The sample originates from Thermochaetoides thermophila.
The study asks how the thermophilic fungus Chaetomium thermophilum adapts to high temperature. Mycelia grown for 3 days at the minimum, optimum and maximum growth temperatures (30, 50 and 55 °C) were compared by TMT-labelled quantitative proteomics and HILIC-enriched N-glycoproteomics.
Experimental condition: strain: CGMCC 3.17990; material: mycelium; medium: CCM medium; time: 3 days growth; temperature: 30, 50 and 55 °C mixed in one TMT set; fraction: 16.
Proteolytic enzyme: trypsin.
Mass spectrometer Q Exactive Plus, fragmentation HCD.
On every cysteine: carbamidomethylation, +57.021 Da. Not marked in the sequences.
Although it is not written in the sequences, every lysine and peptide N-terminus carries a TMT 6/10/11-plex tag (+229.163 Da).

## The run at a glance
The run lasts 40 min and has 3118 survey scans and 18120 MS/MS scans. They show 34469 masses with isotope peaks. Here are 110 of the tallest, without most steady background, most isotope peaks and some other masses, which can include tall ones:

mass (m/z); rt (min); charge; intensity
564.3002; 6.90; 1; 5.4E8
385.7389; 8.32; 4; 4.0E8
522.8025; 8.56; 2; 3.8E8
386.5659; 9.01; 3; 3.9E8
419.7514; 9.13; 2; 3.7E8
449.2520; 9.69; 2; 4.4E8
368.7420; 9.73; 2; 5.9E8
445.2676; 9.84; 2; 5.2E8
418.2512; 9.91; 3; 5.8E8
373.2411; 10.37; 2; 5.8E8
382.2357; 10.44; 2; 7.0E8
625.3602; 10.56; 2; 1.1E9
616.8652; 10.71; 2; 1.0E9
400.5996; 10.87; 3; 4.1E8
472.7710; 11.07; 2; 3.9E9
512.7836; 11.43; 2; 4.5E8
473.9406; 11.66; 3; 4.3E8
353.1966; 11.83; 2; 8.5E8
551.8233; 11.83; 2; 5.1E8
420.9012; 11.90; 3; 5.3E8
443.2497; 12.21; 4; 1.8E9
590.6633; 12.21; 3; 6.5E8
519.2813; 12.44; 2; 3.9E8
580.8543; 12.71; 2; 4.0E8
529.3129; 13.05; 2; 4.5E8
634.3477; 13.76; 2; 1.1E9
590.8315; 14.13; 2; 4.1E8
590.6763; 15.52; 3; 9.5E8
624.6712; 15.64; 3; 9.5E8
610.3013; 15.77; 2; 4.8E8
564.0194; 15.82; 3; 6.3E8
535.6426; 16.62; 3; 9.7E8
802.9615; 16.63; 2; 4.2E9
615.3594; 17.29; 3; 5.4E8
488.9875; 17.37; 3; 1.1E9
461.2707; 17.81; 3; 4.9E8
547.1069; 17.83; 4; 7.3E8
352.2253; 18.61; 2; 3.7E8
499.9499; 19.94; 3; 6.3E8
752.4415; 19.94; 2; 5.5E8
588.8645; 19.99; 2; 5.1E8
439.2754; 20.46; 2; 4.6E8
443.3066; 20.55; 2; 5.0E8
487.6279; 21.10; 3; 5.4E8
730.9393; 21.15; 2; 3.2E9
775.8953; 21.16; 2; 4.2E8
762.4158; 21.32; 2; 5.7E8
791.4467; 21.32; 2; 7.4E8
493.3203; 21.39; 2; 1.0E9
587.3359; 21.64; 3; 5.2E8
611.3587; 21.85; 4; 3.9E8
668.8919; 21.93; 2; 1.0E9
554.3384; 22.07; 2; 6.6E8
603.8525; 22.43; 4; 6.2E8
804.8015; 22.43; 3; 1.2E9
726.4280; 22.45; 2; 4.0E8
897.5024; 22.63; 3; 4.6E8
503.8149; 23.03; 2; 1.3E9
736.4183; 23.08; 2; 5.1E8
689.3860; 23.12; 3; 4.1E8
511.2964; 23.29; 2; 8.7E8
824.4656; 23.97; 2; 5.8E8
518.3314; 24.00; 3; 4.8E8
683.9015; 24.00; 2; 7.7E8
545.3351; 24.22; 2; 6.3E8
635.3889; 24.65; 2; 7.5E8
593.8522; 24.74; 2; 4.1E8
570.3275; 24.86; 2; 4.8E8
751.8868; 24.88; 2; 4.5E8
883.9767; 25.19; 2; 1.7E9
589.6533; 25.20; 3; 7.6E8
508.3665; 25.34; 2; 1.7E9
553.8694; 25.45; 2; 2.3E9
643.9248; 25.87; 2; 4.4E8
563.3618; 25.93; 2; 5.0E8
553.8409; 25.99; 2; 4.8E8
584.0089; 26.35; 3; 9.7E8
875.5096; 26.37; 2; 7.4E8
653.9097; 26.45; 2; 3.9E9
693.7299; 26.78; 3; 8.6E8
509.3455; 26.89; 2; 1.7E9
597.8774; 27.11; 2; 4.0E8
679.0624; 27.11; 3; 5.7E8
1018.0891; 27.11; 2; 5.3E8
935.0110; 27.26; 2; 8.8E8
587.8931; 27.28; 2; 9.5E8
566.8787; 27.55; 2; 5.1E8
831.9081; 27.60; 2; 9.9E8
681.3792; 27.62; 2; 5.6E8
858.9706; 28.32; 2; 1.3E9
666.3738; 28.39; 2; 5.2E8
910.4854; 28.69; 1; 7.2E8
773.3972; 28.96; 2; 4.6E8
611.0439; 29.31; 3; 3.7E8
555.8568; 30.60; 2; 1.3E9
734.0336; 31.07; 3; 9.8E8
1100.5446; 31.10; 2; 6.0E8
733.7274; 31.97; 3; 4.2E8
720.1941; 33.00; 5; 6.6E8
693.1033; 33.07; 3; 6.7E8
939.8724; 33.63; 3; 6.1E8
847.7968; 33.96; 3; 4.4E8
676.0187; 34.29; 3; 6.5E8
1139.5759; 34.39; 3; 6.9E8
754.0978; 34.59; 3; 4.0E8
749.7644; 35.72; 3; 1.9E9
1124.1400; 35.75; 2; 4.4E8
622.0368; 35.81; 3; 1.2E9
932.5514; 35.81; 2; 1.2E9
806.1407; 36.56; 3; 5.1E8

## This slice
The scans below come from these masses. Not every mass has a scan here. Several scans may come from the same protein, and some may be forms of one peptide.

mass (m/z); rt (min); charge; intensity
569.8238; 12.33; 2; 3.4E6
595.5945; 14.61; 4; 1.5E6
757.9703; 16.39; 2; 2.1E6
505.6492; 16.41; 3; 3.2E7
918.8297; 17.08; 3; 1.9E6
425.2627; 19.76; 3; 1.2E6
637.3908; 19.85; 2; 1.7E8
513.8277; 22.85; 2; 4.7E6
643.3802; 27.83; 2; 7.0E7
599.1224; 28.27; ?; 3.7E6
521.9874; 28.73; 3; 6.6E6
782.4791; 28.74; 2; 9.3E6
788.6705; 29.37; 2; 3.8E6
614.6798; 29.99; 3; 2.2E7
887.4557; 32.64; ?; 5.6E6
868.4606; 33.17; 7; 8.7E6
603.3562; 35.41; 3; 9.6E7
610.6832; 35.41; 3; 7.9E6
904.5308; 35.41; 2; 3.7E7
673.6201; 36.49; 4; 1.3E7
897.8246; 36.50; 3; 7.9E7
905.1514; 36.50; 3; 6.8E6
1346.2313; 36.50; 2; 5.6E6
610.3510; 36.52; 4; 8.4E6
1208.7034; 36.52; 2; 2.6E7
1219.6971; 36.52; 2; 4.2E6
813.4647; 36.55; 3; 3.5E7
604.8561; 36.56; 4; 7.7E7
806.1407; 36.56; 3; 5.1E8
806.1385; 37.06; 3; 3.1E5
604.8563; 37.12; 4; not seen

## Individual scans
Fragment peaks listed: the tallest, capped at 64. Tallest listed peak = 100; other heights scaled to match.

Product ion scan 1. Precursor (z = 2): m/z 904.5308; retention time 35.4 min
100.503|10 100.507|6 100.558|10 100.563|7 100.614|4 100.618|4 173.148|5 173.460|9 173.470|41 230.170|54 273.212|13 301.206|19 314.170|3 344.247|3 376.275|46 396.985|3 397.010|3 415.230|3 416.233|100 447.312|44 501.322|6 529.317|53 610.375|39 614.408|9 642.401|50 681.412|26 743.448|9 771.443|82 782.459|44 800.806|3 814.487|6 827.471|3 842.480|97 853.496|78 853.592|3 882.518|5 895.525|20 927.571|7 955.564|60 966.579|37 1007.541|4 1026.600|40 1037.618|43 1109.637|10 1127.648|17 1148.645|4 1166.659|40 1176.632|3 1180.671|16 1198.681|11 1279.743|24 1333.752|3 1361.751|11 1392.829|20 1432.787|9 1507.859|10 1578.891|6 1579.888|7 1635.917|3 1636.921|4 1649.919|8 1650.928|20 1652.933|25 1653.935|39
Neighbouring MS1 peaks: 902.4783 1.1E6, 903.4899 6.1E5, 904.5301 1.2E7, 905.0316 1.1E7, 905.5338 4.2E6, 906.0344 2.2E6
Peak assignments: 230.170 -> tag ion | 273.212 -> a1 | 301.206 -> b1 | 314.170 -> internal LEA | 376.275 -> y1 | 416.233 -> b2 | 447.312 -> y2 | 501.322 -> a3 | 529.317 -> b3 | 610.375 -> y3 | 614.408 -> a4 | 642.401 -> b4 | 681.412 -> y4 | 743.448 -> a5 | 771.443 -> b5 | 782.459 -> y5 | 814.487 -> a6 | 842.480 -> b6 | 853.496 -> y6 | 895.525 -> parent-H2O^2 | 927.571 -> a7 | 955.564 -> b7 | 966.579 -> y7 | 1026.600 -> b8 | 1037.618 -> y8 | 1109.637 -> b9-H2O | 1127.648 -> b9 | 1148.645 -> y9-H2O | 1166.659 -> y9 | 1180.671 -> b10-H2O | 1198.681 -> b10 | 1279.743 -> y10 | 1333.752 -> a11 | 1361.751 -> b11 | 1392.829 -> y11 | 1432.787 -> b12 | 1507.859 -> y12
Assignment: ADLLEAIATAYAK
Confidence: 99%
Alternative assignments: nothing close

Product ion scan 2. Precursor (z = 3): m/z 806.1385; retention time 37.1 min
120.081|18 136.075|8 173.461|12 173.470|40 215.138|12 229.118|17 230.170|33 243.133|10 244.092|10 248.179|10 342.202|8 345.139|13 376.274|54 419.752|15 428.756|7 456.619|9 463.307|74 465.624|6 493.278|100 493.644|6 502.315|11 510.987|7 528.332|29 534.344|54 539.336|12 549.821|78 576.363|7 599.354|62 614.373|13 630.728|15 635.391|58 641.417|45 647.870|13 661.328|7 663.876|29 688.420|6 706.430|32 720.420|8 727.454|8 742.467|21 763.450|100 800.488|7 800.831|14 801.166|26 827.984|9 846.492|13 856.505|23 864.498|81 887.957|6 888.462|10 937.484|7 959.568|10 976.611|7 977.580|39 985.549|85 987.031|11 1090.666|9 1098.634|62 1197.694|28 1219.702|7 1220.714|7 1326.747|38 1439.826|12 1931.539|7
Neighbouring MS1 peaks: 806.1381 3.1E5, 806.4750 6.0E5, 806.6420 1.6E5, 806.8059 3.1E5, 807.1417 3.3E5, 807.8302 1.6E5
Peak assignments: 215.138 -> internal IT | 229.118 -> internal VE | 230.170 -> tag ion | 243.133 -> internal EL | 244.092 -> internal NE | 342.202 -> internal ELV | 345.139 -> internal TNE | 376.274 -> y1 | 463.307 -> y2 | 528.332 -> b3 | 534.344 -> y3 | 635.391 -> y4 | 641.417 -> b4 | 688.420 -> y5-H2O | 706.430 -> y5 | 742.467 -> b5 | 763.450 -> y6 | 846.492 -> y7-H2O | 856.505 -> b6 | 864.498 -> y7 | 959.568 -> y8-H2O | 977.580 -> y8 | 985.549 -> b7 | 1090.666 -> y9 | 1098.634 -> b8 | 1197.694 -> b9 | 1219.702 -> y10 | 1220.714 -> y10+i | 1326.747 -> b10 | 1439.826 -> b11
Assignment: QAVITNELVEIITGATASK
Confidence: 99%
Alternative assignments: nothing close

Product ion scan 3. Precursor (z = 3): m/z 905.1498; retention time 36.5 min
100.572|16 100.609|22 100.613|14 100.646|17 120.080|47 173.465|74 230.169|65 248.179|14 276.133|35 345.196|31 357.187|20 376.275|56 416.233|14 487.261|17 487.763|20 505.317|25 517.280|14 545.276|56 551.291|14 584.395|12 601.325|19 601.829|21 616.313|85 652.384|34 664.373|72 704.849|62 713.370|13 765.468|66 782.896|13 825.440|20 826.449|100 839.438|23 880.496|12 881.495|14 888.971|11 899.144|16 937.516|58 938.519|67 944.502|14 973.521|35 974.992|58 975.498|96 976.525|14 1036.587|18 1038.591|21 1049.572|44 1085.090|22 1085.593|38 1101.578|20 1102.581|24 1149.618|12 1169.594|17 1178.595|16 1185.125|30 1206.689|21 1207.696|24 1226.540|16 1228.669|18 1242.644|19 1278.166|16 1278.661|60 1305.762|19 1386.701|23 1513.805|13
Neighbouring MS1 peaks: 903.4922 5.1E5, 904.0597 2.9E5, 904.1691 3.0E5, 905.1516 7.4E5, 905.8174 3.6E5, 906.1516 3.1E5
Peak assignments: 120.080 -> F immonium | 230.169 -> tag ion | 276.133 -> internal FQ | 345.196 -> b1 | 376.275 -> y1 | 416.233 -> b2 | 505.317 -> y2 | 517.280 -> a3 | 545.276 -> b3 | 616.313 -> b4 | 652.384 -> y3 | 713.370 -> b5 | 765.468 -> y4 | 826.449 -> b6 | 880.496 -> y5 | 881.495 -> y5+i | 899.144 -> parent-H2O^3 | 937.516 -> y6 | 938.519 -> y6+i | 944.502 -> y15^2 | 973.521 -> b7 | 1036.587 -> y7 | 1049.572 -> y17^2 | 1085.090 -> y18^2 | 1085.593 -> y18^2+i | 1101.578 -> b8 | 1102.581 -> b8+i | 1149.618 -> y19^2 | 1185.125 -> y20^2 | 1206.689 -> y9 | 1207.696 -> y9+i | 1305.762 -> y10 | 1513.805 -> y12
Assignment: DAEAPIFQVADVGLVGDLFEK plus a sodium ion in place of a proton (+21.982 Da), site not determined
Confidence: 90%
Alternative assignments: nothing close

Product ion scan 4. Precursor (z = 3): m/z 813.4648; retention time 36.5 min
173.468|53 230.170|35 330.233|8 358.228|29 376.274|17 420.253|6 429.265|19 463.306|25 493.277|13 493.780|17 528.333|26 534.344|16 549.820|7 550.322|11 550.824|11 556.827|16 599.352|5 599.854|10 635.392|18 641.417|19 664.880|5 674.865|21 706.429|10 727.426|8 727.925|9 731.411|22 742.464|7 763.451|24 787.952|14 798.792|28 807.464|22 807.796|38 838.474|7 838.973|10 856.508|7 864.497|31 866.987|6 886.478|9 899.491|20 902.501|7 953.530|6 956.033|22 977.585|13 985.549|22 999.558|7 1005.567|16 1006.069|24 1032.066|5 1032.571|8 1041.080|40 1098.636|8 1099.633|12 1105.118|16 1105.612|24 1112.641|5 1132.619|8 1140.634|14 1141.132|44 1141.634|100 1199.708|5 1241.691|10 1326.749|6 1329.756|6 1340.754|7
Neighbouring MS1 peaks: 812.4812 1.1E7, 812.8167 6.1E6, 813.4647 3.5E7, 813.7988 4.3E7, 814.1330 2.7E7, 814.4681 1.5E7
Peak assignments: -
Assignment: unidentified

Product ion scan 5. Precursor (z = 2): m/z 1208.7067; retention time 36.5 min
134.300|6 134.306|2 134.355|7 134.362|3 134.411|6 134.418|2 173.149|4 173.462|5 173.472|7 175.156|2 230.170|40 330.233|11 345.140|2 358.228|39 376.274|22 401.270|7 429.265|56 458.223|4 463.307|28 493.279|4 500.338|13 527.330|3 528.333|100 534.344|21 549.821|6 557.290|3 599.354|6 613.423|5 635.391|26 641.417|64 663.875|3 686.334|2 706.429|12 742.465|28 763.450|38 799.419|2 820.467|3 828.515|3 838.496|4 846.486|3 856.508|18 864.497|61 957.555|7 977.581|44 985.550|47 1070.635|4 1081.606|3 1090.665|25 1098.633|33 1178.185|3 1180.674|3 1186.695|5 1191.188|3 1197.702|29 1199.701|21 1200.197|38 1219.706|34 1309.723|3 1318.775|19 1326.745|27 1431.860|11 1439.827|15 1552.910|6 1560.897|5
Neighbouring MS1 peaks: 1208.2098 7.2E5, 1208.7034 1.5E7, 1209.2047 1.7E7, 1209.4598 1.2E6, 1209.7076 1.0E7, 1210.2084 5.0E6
Same neutral mass as scan 2, in a different charge state. Recurring here: that scan's y3, y4, y5, y6, y7, y8, y9 and y10.
Peak assignments: 230.170 -> tag ion | 330.233 -> a1 | 345.140 -> internal TNE | 358.228 -> b1 | 376.274 -> y1 | 401.270 -> a2 | 429.265 -> b2 | 458.223 -> internal ITNE | 463.307 -> y2 | 500.338 -> a3 | 528.333 -> b3 | 534.344 -> y3 | 613.423 -> a4 | 635.391 -> y4 | 641.417 -> b4 | 706.429 -> y5 | 742.465 -> b5 | 763.450 -> y6 | 828.515 -> a6 | 838.496 -> b6-H2O | 846.486 -> y7-H2O | 856.508 -> b6 | 864.497 -> y7 | 957.555 -> a7 | 977.581 -> y8 | 985.550 -> b7 | 1070.635 -> a8 | 1081.606 -> b8-NH3 | 1090.665 -> y9 | 1098.633 -> b8 | 1180.674 -> b9-NH3 | 1197.702 -> b9 | 1199.701 -> parent-H2O^2 | 1200.197 -> parent-NH3^2 | 1219.706 -> y10 | 1309.723 -> b10-NH3 | 1318.775 -> y11 | 1326.745 -> b10 | 1431.860 -> y12 | 1439.827 -> b11 | 1552.910 -> b12 | 1560.897 -> y13
Assignment: QAVITNELVEIITGATASK
Confidence: 99%
Alternative assignments: nothing close

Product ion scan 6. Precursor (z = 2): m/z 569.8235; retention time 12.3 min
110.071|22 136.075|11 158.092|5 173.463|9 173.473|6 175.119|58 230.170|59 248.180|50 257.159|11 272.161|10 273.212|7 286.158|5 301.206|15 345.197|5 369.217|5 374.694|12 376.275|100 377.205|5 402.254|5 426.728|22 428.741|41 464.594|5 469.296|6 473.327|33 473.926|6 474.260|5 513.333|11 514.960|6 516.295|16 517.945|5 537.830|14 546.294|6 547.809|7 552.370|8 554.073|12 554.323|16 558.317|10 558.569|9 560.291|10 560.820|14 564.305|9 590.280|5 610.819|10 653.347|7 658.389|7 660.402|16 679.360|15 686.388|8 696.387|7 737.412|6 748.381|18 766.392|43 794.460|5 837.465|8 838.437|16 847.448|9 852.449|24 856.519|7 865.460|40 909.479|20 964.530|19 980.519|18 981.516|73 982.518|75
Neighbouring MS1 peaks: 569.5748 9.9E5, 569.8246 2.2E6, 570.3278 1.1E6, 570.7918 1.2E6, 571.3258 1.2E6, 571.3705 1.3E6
Peak assignments: 136.075 -> Y immonium | 158.092 -> y1-NH3 | 175.119 -> y1 | 230.170 -> tag ion | 257.159 -> y2-NH3 | 273.212 -> a1 | 301.206 -> b1 | 402.254 -> b2 | 516.295 -> b3 | 560.820 -> parent-H2O^2 | 679.360 -> b4 | 748.381 -> b5-H2O | 766.392 -> b5 | 837.465 -> a6 | 838.437 -> y7 | 847.448 -> b6-H2O | 865.460 -> b6 | 964.530 -> b7
Assignment: ATNYSVVR
Confidence: 99%
Alternative assignments: nothing close

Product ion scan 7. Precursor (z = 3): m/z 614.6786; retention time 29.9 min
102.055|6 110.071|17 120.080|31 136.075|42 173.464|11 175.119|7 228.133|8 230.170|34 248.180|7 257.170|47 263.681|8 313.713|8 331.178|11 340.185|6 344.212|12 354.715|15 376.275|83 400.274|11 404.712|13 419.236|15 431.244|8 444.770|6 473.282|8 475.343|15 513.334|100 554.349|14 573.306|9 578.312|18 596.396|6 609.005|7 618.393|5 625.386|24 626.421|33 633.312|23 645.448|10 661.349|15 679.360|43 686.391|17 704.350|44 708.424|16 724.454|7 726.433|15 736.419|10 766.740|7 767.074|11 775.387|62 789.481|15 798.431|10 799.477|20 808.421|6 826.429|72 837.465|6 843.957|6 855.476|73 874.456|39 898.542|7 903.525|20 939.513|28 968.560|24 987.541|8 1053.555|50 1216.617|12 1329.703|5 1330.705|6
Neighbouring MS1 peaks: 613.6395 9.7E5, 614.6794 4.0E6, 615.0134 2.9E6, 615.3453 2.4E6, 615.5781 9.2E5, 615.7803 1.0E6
Peak assignments: 110.071 -> H immonium | 120.080 -> F immonium | 136.075 -> Y immonium | 228.133 -> internal LN | 230.170 -> tag ion | 257.170 -> y2^2 | 313.713 -> y3^2 | 376.275 -> y1 | 431.244 -> b2 | 513.334 -> y2 | 578.312 -> b3 | 609.005 -> parent-NH3^3 | 626.421 -> y3 | 661.349 -> b4-H2O | 679.360 -> b4 | 789.481 -> y4 | 798.431 -> a5 | 808.421 -> b5-H2O | 826.429 -> b5 | 903.525 -> y5 | 939.513 -> b6 | 1053.555 -> b7 | 1216.617 -> b8 | 1329.703 -> b9 | 1330.705 -> b9+i
Assignment: SNFTFLNYLHK
Confidence: 99%
Alternative assignments: nothing close

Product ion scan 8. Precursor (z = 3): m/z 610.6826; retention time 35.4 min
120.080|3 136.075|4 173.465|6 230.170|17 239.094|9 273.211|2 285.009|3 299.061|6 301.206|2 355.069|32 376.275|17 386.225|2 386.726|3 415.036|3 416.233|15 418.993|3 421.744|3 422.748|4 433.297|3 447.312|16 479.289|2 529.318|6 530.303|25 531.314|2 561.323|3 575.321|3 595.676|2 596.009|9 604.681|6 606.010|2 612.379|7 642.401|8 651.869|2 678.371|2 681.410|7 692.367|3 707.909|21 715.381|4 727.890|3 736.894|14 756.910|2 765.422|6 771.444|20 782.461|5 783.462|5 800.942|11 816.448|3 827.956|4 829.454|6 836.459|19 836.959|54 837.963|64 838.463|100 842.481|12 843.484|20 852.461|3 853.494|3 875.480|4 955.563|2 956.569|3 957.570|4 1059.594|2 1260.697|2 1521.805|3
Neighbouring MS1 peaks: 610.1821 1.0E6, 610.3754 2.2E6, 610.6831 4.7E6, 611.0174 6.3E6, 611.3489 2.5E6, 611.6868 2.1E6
Peak assignments: -
Assignment: not identified

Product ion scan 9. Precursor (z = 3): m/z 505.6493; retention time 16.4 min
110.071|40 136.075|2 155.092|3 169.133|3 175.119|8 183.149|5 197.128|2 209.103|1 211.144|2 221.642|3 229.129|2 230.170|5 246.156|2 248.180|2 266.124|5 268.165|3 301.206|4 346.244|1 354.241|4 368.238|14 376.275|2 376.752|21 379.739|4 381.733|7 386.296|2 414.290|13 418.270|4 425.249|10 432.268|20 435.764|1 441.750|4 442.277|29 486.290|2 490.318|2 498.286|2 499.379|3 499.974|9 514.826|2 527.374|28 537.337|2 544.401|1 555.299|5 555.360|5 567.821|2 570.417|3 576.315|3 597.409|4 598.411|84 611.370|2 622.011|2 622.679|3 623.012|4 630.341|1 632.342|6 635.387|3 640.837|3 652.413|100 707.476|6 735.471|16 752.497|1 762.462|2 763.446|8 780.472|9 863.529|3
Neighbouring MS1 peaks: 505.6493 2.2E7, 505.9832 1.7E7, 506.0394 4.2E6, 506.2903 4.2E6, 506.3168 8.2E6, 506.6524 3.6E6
Peak assignments: 110.071 -> H immonium | 169.133 -> internal PV-CO | 175.119 -> y1 | 183.149 -> internal PI-CO | 197.128 -> internal PV | 209.103 -> internal AH | 211.144 -> internal PI | 221.642 -> y4^2 | 229.129 -> y2-NH3 | 230.170 -> tag ion | 246.156 -> y2 | 266.124 -> internal HQ | 268.165 -> internal PVA | 301.206 -> b1 | 368.238 -> b5^2 | 386.296 -> a2 | 414.290 -> b2 | 425.249 -> y4-NH3 | 432.268 -> b6^2 | 442.277 -> y4 | 499.379 -> a3 | 499.974 -> parent-NH3^3 | 527.374 -> b3 | 537.337 -> b8^2 | 555.360 -> y5 | 570.417 -> a4 | 598.411 -> b4 | 652.413 -> y6 | 707.476 -> a5 | 735.471 -> b5 | 763.446 -> y7-NH3 | 780.472 -> y7 | 863.529 -> b6
Assignment: ALIAHQPIPVAR
Confidence: 99%
Alternative assignments: nothing close

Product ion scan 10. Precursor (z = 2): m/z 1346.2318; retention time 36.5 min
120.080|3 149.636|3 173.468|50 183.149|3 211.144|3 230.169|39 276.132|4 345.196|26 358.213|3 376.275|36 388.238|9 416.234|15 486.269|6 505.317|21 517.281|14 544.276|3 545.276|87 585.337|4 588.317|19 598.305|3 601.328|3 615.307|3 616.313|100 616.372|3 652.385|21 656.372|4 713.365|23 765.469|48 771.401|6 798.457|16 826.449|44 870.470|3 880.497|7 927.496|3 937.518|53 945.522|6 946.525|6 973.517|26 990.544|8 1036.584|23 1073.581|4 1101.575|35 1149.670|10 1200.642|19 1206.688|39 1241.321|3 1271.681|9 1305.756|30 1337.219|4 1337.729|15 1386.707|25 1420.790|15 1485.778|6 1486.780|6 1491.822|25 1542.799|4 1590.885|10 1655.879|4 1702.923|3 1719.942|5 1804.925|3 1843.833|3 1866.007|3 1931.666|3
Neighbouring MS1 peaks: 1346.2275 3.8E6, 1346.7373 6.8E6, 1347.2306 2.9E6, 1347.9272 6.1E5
Compared with scan 3, this peptide measures about 21.98 Da lighter. Shared peaks include that scan's y2, y3, y4, y5, y6, y7, y9 and y10. Moved by the same mass: that scan's y12 to 1491.822.
Peak assignments: 120.080 -> F immonium | 183.149 -> internal PI-CO | 211.144 -> internal PI | 230.169 -> tag ion | 276.132 -> internal FQ | 345.196 -> b1 | 358.213 -> internal PIF | 376.275 -> y1 | 388.238 -> a2 | 416.234 -> b2 | 486.269 -> internal PIFQ | 505.317 -> y2 | 517.281 -> a3 | 545.276 -> b3 | 585.337 -> internal PIFQV | 588.317 -> a4 | 598.305 -> b4-H2O | 616.313 -> b4 | 652.385 -> y3 | 656.372 -> internal PIFQVA | 713.365 -> b5 | 765.469 -> y4 | 798.457 -> a6 | 826.449 -> b6 | 880.497 -> y5 | 937.518 -> y6 | 945.522 -> a7 | 946.525 -> a7+i | 973.517 -> b7 | 1036.584 -> y7 | 1073.581 -> a8 | 1101.575 -> b8 | 1149.670 -> y8 | 1200.642 -> b9 | 1206.688 -> y9 | 1271.681 -> b10 | 1305.756 -> y10 | 1337.219 -> parent-H2O^2 | 1337.729 -> parent-NH3^2 | 1386.707 -> b11 | 1420.790 -> y11 | 1485.778 -> b12 | 1486.780 -> b12+i | 1491.822 -> y12 | 1542.799 -> b13 | 1590.885 -> y13 | 1655.879 -> b14 | 1866.007 -> y15
Assignment: DAEAPIFQVADVGLVGDLFEK
Confidence: 99%
Alternative assignments: nothing close

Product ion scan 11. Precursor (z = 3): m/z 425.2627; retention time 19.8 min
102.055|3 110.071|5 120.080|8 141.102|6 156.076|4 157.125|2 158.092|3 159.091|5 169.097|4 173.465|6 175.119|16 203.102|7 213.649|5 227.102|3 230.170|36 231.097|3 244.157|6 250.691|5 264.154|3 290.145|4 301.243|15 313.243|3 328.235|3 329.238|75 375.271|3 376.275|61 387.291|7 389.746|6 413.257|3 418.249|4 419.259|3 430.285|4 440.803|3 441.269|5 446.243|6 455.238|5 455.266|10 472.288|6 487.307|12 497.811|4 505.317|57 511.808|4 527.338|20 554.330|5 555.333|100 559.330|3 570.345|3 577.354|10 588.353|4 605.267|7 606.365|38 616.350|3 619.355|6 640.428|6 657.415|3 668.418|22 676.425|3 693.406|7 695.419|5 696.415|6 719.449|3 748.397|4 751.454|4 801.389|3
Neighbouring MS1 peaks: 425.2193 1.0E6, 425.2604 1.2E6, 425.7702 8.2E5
Peak assignments: 102.055 -> E immonium | 203.102 -> internal TE-CO | 227.102 -> internal PE | 230.170 -> tag ion | 231.097 -> internal TE | 244.157 -> y2-H2O^2 | 301.243 -> a1 | 329.238 -> b1 | 376.275 -> y1 | 419.259 -> parent-H2O^3 | 487.307 -> y2-H2O | 505.317 -> y2 | 527.338 -> a3 | 555.333 -> b3 | 588.353 -> y3-H2O | 606.365 -> y3 | 668.418 -> b4 | 719.449 -> y4 | 751.454 -> b5-H2O
Assignment: VPELTEK
Confidence: 99%
Alternative assignments: nothing close

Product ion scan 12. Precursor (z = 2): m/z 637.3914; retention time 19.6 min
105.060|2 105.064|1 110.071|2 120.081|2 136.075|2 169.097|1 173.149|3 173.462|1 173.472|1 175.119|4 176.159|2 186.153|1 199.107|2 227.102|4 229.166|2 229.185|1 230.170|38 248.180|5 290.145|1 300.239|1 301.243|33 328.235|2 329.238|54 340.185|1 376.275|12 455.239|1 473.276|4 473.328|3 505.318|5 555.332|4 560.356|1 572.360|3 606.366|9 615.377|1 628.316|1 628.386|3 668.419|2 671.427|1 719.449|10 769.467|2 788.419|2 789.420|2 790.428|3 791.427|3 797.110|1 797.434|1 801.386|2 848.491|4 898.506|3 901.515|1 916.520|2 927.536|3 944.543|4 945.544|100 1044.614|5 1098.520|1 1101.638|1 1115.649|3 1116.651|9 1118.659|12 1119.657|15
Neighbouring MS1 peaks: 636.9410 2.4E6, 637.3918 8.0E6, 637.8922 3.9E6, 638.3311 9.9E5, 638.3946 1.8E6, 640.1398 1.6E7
Same neutral mass as scan 11, in a different charge state and at about the same time. Shared peaks include that scan's b1, b3, b4, y1, y2, y3 and y4.
Peak assignments: 199.107 -> internal PE-CO | 227.102 -> internal PE | 230.170 -> tag ion | 301.243 -> a1 | 329.238 -> b1 | 340.185 -> internal PEL | 376.275 -> y1 | 473.276 -> y6^2 | 505.318 -> y2 | 555.332 -> b3 | 606.366 -> y3 | 628.386 -> parent-H2O^2 | 668.419 -> b4 | 719.449 -> y4 | 769.467 -> b5 | 848.491 -> y5 | 898.506 -> b6 | 927.536 -> y6-H2O | 945.544 -> y6
Assignment: VPELTEK
Confidence: 99%
Alternative assignments: nothing close

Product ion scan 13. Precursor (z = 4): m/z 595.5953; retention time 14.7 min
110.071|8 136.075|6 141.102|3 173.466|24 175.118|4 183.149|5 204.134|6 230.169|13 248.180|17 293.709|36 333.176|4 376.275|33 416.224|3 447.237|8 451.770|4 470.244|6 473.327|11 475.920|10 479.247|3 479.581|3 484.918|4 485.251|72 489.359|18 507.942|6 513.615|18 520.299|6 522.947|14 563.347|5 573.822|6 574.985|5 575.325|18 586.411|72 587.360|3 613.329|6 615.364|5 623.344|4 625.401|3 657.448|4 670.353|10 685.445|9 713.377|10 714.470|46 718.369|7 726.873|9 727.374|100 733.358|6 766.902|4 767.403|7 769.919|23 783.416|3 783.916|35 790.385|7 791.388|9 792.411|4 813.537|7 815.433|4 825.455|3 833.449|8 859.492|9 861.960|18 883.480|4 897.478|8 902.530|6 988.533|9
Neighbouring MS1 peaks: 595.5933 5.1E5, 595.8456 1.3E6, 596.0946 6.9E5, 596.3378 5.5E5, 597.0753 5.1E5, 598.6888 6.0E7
Peak assignments: 110.071 -> H immonium | 230.169 -> tag ion | 293.709 -> y3^2 | 376.275 -> y1 | 447.237 -> b9^3 | 451.770 -> b4^2 | 485.251 -> b10^3 | 489.359 -> y2 | 520.299 -> b5^2 | 522.947 -> b11^3 | 586.411 -> y3 | 613.329 -> b7^2 | 657.448 -> y4 | 670.353 -> b9^2 | 714.470 -> y5 | 718.369 -> b10-H2O^2 | 727.374 -> b10^2 | 783.916 -> b11^2 | 813.537 -> y6 | 833.449 -> b12^2 | 861.960 -> b13^2 | 897.478 -> b14^2 | 902.530 -> b4
Assignment: EAKDHGEGGNIVGAPLK
Confidence: 99%
Alternative assignments: nothing close

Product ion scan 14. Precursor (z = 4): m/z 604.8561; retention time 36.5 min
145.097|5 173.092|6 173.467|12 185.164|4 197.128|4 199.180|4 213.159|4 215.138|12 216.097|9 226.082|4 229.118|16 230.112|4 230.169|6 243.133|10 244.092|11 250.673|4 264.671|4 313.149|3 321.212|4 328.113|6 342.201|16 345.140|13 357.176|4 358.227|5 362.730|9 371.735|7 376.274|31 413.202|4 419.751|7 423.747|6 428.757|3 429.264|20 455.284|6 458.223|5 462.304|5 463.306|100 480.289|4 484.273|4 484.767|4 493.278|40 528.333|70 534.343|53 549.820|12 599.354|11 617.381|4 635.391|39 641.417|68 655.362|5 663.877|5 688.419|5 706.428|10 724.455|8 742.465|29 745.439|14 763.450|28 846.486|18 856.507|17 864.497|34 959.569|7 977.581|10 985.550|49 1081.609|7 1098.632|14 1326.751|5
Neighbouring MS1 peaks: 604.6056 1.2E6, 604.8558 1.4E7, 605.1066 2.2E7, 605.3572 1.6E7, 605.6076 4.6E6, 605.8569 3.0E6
The same neutral mass as scan 2, in a different charge state. Recurring here: scan 2's y1, y2, y3, y4, y5, y6, y7 and y8.
Peak assignments: 145.097 -> internal AT-CO | 173.092 -> internal AT | 185.164 -> internal VI-CO | 197.128 -> internal IT-H2O | 213.159 -> internal VI | 215.138 -> internal IT | 216.097 -> internal TN | 226.082 -> internal NE-H2O | 229.118 -> internal VE | 230.112 -> internal TGA | 230.169 -> tag ion | 243.133 -> internal EL | 244.092 -> internal NE | 342.201 -> internal ELV | 345.140 -> internal TNE | 357.176 -> internal NEL | 358.227 -> b1 | 376.274 -> y1 | 423.747 -> y7-H2O^2 | 429.264 -> b2 | 455.284 -> internal LVEI | 458.223 -> internal ITNE | 463.306 -> y2 | 480.289 -> y8-H2O^2 | 528.333 -> b3 | 534.343 -> y3 | 617.381 -> y4-H2O | 635.391 -> y4 | 641.417 -> b4 | 688.419 -> y5-H2O | 706.428 -> y5 | 724.455 -> b5-H2O | 742.465 -> b5 | 745.439 -> y6-H2O | 763.450 -> y6 | 846.486 -> y7-H2O | 856.507 -> b6 | 864.497 -> y7 | 959.569 -> y8-H2O | 977.581 -> y8 | 985.550 -> b7 | 1081.609 -> b8-NH3 | 1098.632 -> b8 | 1326.751 -> b10
Assignment: QAVITNELVEIITGATASK
Confidence: 99%
Alternative assignments: nothing close

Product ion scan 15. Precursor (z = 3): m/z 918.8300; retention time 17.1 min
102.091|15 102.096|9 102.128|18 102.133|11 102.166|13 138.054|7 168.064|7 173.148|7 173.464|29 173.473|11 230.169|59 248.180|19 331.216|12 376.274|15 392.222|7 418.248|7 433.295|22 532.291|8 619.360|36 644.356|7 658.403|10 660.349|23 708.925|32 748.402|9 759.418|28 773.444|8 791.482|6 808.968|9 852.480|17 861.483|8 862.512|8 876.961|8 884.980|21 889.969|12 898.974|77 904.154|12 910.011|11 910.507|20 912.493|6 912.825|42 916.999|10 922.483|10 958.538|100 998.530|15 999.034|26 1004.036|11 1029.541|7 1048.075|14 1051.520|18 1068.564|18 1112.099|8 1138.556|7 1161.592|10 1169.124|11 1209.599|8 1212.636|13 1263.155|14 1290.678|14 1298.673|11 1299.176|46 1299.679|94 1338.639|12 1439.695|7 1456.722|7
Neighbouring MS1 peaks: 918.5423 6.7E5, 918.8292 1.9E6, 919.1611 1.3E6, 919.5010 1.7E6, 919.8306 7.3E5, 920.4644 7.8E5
Peak assignments: 230.169 -> tag ion | 331.216 -> b1 | 376.274 -> y1 | 418.248 -> b2 | 433.295 -> y2 | 532.291 -> b3 | 619.360 -> y4 | 658.403 -> y8^2 | 660.349 -> b4 | 708.925 -> y9^2 | 748.402 -> y5 | 759.418 -> b5 | 773.444 -> y10^2 | 808.968 -> y11^2 | 852.480 -> y12^2 | 861.483 -> y6 | 889.969 -> b12-H2O^2 | 898.974 -> b12^2 | 912.825 -> parent-H2O^3 | 916.999 -> y13^2 | 922.483 -> b6 | 958.538 -> y7 | 998.530 -> y14^2 | 999.034 -> y14^2+i | 1004.036 -> b14^2 | 1048.075 -> y15^2 | 1051.520 -> b7 | 1068.564 -> b15^2 | 1112.099 -> y16^2 | 1138.556 -> b8 | 1161.592 -> b17^2 | 1169.124 -> y17^2 | 1209.599 -> b9 | 1212.636 -> y18^2 | 1338.639 -> b10 | 1439.695 -> b11
Assignment: TSNQVYESAETKPLEGEGK
Confidence: 99%
Alternative assignments: nothing close

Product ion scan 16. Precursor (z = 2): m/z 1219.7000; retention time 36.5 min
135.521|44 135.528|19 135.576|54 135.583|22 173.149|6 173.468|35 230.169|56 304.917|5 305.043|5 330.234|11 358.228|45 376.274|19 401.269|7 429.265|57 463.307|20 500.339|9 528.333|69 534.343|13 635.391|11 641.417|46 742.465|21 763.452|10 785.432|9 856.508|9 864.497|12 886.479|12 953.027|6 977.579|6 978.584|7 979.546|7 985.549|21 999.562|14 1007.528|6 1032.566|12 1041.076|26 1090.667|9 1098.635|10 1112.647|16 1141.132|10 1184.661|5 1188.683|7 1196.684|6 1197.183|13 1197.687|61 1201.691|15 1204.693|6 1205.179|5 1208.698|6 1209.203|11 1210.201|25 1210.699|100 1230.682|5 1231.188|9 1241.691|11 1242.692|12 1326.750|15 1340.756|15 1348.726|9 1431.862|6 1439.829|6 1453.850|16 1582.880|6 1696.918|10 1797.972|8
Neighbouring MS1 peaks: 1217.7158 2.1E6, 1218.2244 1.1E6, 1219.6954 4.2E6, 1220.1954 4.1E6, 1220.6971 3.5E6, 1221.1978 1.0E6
Relative to scan 5, this peptide measures about 21.99 Da heavier. Recurring here: that scan's y1, y2, y3, y4, y6, y7, y8 and y9. Moved by the same mass: that scan's b10 to 1348.726, y10 to 1241.691, y11 to 1340.756, y12 to 1453.850, y13 to 1582.880.
Peak assignments: 230.169 -> tag ion | 330.234 -> a1 | 358.228 -> b1 | 376.274 -> y1 | 401.269 -> a2 | 429.265 -> b2 | 463.307 -> y2 | 500.339 -> a3 | 528.333 -> b3 | 534.343 -> y3 | 635.391 -> y4 | 641.417 -> b4 | 742.465 -> b5 | 763.452 -> y6 | 856.508 -> b6 | 864.497 -> y7 | 977.579 -> y8 | 978.584 -> y8+i | 985.549 -> b7 | 1032.566 -> y18-NH3^2 | 1041.076 -> y18^2 | 1090.667 -> y9 | 1098.635 -> b8 | 1210.699 -> parent-H2O^2 | 1241.691 -> y10 | 1242.692 -> y10+i | 1340.756 -> y11 | 1348.726 -> b10 | 1453.850 -> y12 | 1582.880 -> y13 | 1696.918 -> y14 | 1797.972 -> y15
Assignment: QAVITNELVEIITGATASK and a sodium ion in place of a proton (+21.982 Da), position not fixed by the fragments
Confidence: 90%
Alternative assignments: nothing close

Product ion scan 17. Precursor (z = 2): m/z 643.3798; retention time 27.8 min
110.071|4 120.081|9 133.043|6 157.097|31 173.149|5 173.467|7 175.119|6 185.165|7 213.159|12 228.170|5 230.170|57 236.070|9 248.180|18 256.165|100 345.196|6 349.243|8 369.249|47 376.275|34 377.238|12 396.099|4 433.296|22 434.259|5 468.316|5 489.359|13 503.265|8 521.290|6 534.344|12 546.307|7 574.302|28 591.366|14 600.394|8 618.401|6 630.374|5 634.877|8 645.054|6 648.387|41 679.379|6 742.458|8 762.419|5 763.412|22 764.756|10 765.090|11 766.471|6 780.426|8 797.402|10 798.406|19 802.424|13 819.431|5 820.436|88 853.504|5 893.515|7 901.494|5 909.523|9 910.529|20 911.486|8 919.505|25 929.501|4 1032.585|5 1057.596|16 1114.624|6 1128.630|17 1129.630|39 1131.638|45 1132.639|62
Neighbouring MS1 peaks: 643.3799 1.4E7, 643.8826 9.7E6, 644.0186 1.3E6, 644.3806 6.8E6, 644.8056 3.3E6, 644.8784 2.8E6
Peak assignments: 120.081 -> F immonium | 230.170 -> tag ion | 349.243 -> a1 | 376.275 -> y1 | 377.238 -> b1 | 434.259 -> b2 | 489.359 -> y2 | 521.290 -> b3 | 600.394 -> y3-H2O | 618.401 -> y3 | 797.402 -> b5 | 909.523 -> y6
Assignment: FGSFELK
Confidence: 90%
Alternative assignments: nothing close

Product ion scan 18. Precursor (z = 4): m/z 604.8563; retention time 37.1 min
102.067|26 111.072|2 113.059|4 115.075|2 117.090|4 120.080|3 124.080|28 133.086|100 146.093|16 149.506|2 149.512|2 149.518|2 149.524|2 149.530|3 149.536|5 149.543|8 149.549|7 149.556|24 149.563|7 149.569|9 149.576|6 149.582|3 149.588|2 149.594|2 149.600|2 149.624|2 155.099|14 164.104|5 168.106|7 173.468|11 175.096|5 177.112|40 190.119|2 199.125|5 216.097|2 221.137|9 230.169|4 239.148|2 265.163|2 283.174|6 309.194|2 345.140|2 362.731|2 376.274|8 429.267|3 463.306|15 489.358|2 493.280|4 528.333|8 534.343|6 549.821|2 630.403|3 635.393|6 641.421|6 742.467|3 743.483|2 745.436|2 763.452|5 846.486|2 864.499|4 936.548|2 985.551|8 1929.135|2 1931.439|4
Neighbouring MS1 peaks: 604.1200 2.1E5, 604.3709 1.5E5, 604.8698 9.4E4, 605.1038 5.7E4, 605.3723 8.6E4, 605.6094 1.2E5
The same precursor as scan 14. The peaks in common include scan 14's b5, b7, y1, y2, y3, y4, y6 and y7.
Peak assignments: 230.169 -> tag ion | 309.194 -> y4-H2O^2 | 376.274 -> y1 | 429.267 -> b2 | 463.306 -> y2 | 528.333 -> b3 | 534.343 -> y3 | 635.393 -> y4 | 641.421 -> b4 | 742.467 -> b5 | 745.436 -> y6-H2O | 763.452 -> y6 | 846.486 -> y7-H2O | 864.499 -> y7 | 985.551 -> b7
Assignment: QAVITNELVEIITGATASK
Confidence: 99%
Alternative assignments: nothing close

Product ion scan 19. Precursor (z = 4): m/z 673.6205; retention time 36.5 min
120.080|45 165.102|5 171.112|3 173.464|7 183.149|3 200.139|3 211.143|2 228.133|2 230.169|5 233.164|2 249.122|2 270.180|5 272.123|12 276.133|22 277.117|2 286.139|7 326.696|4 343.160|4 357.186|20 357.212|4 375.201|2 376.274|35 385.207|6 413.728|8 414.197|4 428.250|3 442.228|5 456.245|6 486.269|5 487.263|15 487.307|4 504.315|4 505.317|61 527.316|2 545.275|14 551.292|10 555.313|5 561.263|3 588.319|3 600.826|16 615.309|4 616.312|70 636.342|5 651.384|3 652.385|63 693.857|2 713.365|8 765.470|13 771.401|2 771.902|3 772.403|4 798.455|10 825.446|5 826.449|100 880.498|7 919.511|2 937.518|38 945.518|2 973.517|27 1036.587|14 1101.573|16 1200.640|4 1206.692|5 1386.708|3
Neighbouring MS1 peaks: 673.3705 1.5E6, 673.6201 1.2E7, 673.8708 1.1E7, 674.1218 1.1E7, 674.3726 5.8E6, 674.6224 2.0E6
Same neutral mass as scan 10, at another charge and at about the same time. Recurring here: scan 10's y1, y2, y3, y4, y5, y6, y7 and y9.
Peak assignments: 120.080 -> F immonium | 171.112 -> internal VA | 183.149 -> internal PI-CO | 200.139 -> internal QV-CO | 211.143 -> internal PI | 228.133 -> internal QV | 230.169 -> tag ion | 249.122 -> internal FE-CO | 270.180 -> internal VGL | 272.123 -> internal AEA | 276.133 -> internal FQ | 277.117 -> internal FE | 286.139 -> internal VAD | 326.696 -> y3^2 | 343.160 -> internal ADVG | 375.201 -> internal FQV | 376.274 -> y1 | 385.207 -> internal VADV | 414.197 -> internal QVAD | 486.269 -> internal PIFQ | 487.307 -> y2-H2O | 505.317 -> y2 | 545.275 -> b3 | 588.319 -> a4 | 616.312 -> b4 | 652.385 -> y3 | 713.365 -> b5 | 765.470 -> y4 | 798.455 -> a6 | 826.449 -> b6 | 880.498 -> y5 | 919.511 -> y6-H2O | 937.518 -> y6 | 945.518 -> a7 | 973.517 -> b7 | 1036.587 -> y7 | 1101.573 -> b8 | 1200.640 -> b9 | 1206.692 -> y9 | 1386.708 -> b11
Assignment: DAEAPIFQVADVGLVGDLFEK
Confidence: 99%
Alternative assignments: nothing close

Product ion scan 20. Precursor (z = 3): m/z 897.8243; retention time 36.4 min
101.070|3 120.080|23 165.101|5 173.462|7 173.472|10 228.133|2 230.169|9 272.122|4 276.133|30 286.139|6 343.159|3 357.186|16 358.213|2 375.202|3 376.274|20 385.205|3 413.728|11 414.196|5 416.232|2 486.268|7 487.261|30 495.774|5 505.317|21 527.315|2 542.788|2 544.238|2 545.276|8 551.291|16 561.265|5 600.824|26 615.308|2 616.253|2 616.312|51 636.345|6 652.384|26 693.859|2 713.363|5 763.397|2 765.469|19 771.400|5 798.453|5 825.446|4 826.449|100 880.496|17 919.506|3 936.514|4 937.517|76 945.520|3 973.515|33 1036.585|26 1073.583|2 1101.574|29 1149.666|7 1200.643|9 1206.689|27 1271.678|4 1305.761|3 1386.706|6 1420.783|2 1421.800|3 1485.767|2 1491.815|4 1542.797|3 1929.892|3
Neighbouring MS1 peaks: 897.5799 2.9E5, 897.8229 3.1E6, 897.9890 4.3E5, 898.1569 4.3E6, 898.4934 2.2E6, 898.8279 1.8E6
The same neutral mass as scan 19, at another charge and at about the same time. The peaks in common include that scan's y1, y2, y3, y4, y5, y6, y7 and y9.
Peak assignments: 101.070 -> Q immonium | 120.080 -> F immonium | 228.133 -> internal QV | 230.169 -> tag ion | 272.122 -> internal AEA | 276.133 -> internal FQ | 286.139 -> internal VAD | 343.159 -> internal ADVG | 358.213 -> internal PIF | 375.202 -> internal FQV | 376.274 -> y1 | 385.205 -> internal VADV | 414.196 -> internal QVAD | 416.232 -> b2 | 486.268 -> internal PIFQ | 505.317 -> y2 | 545.276 -> b3 | 616.312 -> b4 | 652.384 -> y3 | 713.363 -> b5 | 765.469 -> y4 | 798.453 -> a6 | 826.449 -> b6 | 880.496 -> y5 | 919.506 -> y6-H2O | 937.517 -> y6 | 945.520 -> a7 | 973.515 -> b7 | 1036.585 -> y7 | 1073.583 -> a8 | 1101.574 -> b8 | 1149.666 -> y8 | 1200.643 -> b9 | 1206.689 -> y9 | 1271.678 -> b10 | 1305.761 -> y10 | 1386.706 -> b11 | 1420.783 -> y11 | 1485.767 -> b12 | 1491.815 -> y12 | 1542.797 -> b13
Assignment: DAEAPIFQVADVGLVGDLFEK
Confidence: 99%
Alternative assignments: nothing close

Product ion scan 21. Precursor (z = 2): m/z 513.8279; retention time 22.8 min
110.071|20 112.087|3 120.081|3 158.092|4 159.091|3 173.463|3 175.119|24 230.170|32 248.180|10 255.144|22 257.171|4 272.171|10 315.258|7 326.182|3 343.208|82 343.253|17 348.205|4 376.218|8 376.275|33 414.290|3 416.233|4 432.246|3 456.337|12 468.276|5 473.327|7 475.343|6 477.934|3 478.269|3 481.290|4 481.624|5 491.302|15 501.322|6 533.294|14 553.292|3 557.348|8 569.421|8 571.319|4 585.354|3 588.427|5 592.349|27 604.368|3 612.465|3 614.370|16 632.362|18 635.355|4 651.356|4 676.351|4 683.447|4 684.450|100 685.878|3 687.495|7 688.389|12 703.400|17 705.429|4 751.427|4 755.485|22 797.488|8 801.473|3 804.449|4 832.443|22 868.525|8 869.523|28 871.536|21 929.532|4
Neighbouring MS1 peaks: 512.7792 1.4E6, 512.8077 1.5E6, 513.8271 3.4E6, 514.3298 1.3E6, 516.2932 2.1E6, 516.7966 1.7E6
Peak assignments: 112.087 -> R-NH3 immonium | 158.092 -> y1-NH3 | 175.119 -> y1 | 230.170 -> tag ion | 255.144 -> y2-NH3 | 272.171 -> y2 | 315.258 -> a1 | 326.182 -> y3-NH3 | 343.208 -> y3 | 343.253 -> b1 | 456.337 -> b2 | 569.421 -> b3 | 571.319 -> y5 | 684.450 -> b4 | 755.485 -> b5
Assignment: LLLDAPR
Confidence: 99%
Alternative assignments: nothing close
Probable second peptide in the scan: VGLDHVVLVK (3+), giving 376.275 -> y1 | 475.343 -> y2 | 588.427 -> y3 | 614.370 -> b4 | 687.495 -> y4 | 751.427 -> b5

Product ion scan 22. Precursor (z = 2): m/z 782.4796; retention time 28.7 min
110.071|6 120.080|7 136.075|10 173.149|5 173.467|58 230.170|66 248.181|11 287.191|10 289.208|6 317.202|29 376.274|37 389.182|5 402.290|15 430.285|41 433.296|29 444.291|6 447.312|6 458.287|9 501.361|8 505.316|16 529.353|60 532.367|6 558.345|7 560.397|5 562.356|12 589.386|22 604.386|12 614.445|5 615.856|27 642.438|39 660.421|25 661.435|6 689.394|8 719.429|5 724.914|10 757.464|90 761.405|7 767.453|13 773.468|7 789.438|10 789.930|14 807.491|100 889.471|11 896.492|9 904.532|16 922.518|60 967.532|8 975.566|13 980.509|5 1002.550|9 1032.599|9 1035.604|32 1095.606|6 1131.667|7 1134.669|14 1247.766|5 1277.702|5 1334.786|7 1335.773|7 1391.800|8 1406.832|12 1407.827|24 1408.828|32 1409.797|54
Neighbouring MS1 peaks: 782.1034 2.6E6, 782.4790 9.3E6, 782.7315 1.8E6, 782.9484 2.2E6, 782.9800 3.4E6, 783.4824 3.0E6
Peak assignments: 120.080 -> F immonium | 230.170 -> tag ion | 289.208 -> a1 | 317.202 -> b1 | 376.274 -> y1 | 402.290 -> a2 | 430.285 -> b2 | 433.296 -> y2 | 501.361 -> a3 | 529.353 -> b3 | 532.367 -> y3 | 589.386 -> y4 | 614.445 -> a4 | 642.438 -> b4 | 660.421 -> y5 | 757.464 -> b5 | 773.468 -> parent-H2O^2 | 807.491 -> y6 | 904.532 -> b6 | 922.518 -> y7 | 975.566 -> b7 | 1032.599 -> b8 | 1035.604 -> y8 | 1131.667 -> b9 | 1134.669 -> y9
Assignment: SIVLN(deam)FAGVGK
Confidence: 99%
Alternative assignments: nothing close

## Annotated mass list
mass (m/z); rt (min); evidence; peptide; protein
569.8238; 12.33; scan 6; ATNYSVVR; L-ornithine N(5)-monooxygenase [NAD(P)H] (G0S8B7)
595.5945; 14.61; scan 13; EAKDHGEGGNIVGAPLK; Orotate phosphoribosyltransferase (G0S8F0)
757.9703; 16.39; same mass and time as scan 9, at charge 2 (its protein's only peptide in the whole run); ALIAHQPIPVAR; Ribosome maturation protein SDO1 (G0S6J6) (rests on one peptide)
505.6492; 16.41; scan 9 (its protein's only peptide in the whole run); ALIAHQPIPVAR; Ribosome maturation protein SDO1 (G0S6J6) (rests on one peptide)
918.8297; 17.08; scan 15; TSNQVYESAETKPLEGEGK; ATP synthase subunit gamma (G0SCM3)
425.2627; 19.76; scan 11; VPELTEK; Probable electron transfer flavoprotein subunit alpha (G0S648)
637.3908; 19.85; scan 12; VPELTEK; Probable electron transfer flavoprotein subunit alpha (G0S648)
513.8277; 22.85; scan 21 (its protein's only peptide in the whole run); LLLDAPR; non-specific serine/threonine protein kinase (G0RXT3) (rests on one peptide)
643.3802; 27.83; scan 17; FGSFELK; Orotate phosphoribosyltransferase (G0S8F0)
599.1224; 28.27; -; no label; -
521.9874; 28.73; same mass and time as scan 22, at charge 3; SIVLN(deam)FAGVGK; ATP synthase subunit gamma (G0SCM3)
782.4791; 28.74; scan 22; SIVLN(deam)FAGVGK; ATP synthase subunit gamma (G0SCM3)
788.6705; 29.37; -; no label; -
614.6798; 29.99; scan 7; SNFTFLNYLHK; L-ornithine N(5)-monooxygenase [NAD(P)H] (G0S8B7)
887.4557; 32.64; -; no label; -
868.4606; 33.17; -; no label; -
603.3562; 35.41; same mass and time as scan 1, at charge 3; ADLLEAIATAYAK; Orotate phosphoribosyltransferase (G0S8F0)
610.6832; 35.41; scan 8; no label; -
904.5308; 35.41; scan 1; ADLLEAIATAYAK; Orotate phosphoribosyltransferase (G0S8F0)
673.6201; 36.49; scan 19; DAEAPIFQVADVGLVGDLFEK; Probable electron transfer flavoprotein subunit alpha (G0S648)
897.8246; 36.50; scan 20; DAEAPIFQVADVGLVGDLFEK; Probable electron transfer flavoprotein subunit alpha (G0S648)
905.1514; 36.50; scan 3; DAEAPIFQVADVGLVGDLFEK with a sodium ion in place of a proton (+21.982 Da); the site is not settled; Probable electron transfer flavoprotein subunit alpha (G0S648)
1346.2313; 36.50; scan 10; DAEAPIFQVADVGLVGDLFEK; Probable electron transfer flavoprotein subunit alpha (G0S648)
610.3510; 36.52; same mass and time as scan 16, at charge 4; QAVITNELVEIITGATASK, carrying a sodium ion in place of a proton (+21.982 Da) at an undetermined site; ATP synthase subunit gamma (G0SCM3)
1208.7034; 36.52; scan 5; QAVITNELVEIITGATASK; ATP synthase subunit gamma (G0SCM3)
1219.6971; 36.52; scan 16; QAVITNELVEIITGATASK and a sodium ion in place of a proton (+21.982 Da), position not fixed by the fragments; ATP synthase subunit gamma (G0SCM3)
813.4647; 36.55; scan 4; no label; -
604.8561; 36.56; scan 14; QAVITNELVEIITGATASK; ATP synthase subunit gamma (G0SCM3)
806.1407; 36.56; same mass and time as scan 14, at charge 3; QAVITNELVEIITGATASK; ATP synthase subunit gamma (G0SCM3)
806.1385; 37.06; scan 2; QAVITNELVEIITGATASK; ATP synthase subunit gamma (G0SCM3)
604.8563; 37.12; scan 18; QAVITNELVEIITGATASK; ATP synthase subunit gamma (G0SCM3)

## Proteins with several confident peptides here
- Scans 1, 13 and 17: 3 peptides of Orotate phosphoribosyltransferase (CTHT_0029650, G0S8F0, Chaetomium thermophilum). These scans cover residues 23-29, 46-58 and 112-128 of its 234 residues.
- Scans 2, 5, 14, 15, 16, 18 and 22: 3 peptides of ATP synthase subunit gamma (CTHT_0057740, G0SCM3, Chaetomium thermophilum). These scans cover residues 74-92, 147-157 and 278-296 of its 298 residues.
- Scans 3, 10, 11, 12, 19 and 20: 2 peptides of Probable electron transfer flavoprotein subunit alpha (CTHT_0034170, G0S648, Chaetomium thermophilum). These scans cover residues 320-347 of its 353 residues.
- Scans 6 and 7: 2 peptides of L-ornithine N(5)-monooxygenase [NAD(P)H] (CTHT_0021170, G0S8B7, Chaetomium thermophilum). These scans cover residues 128-138 and 330-337 of its 491 residues.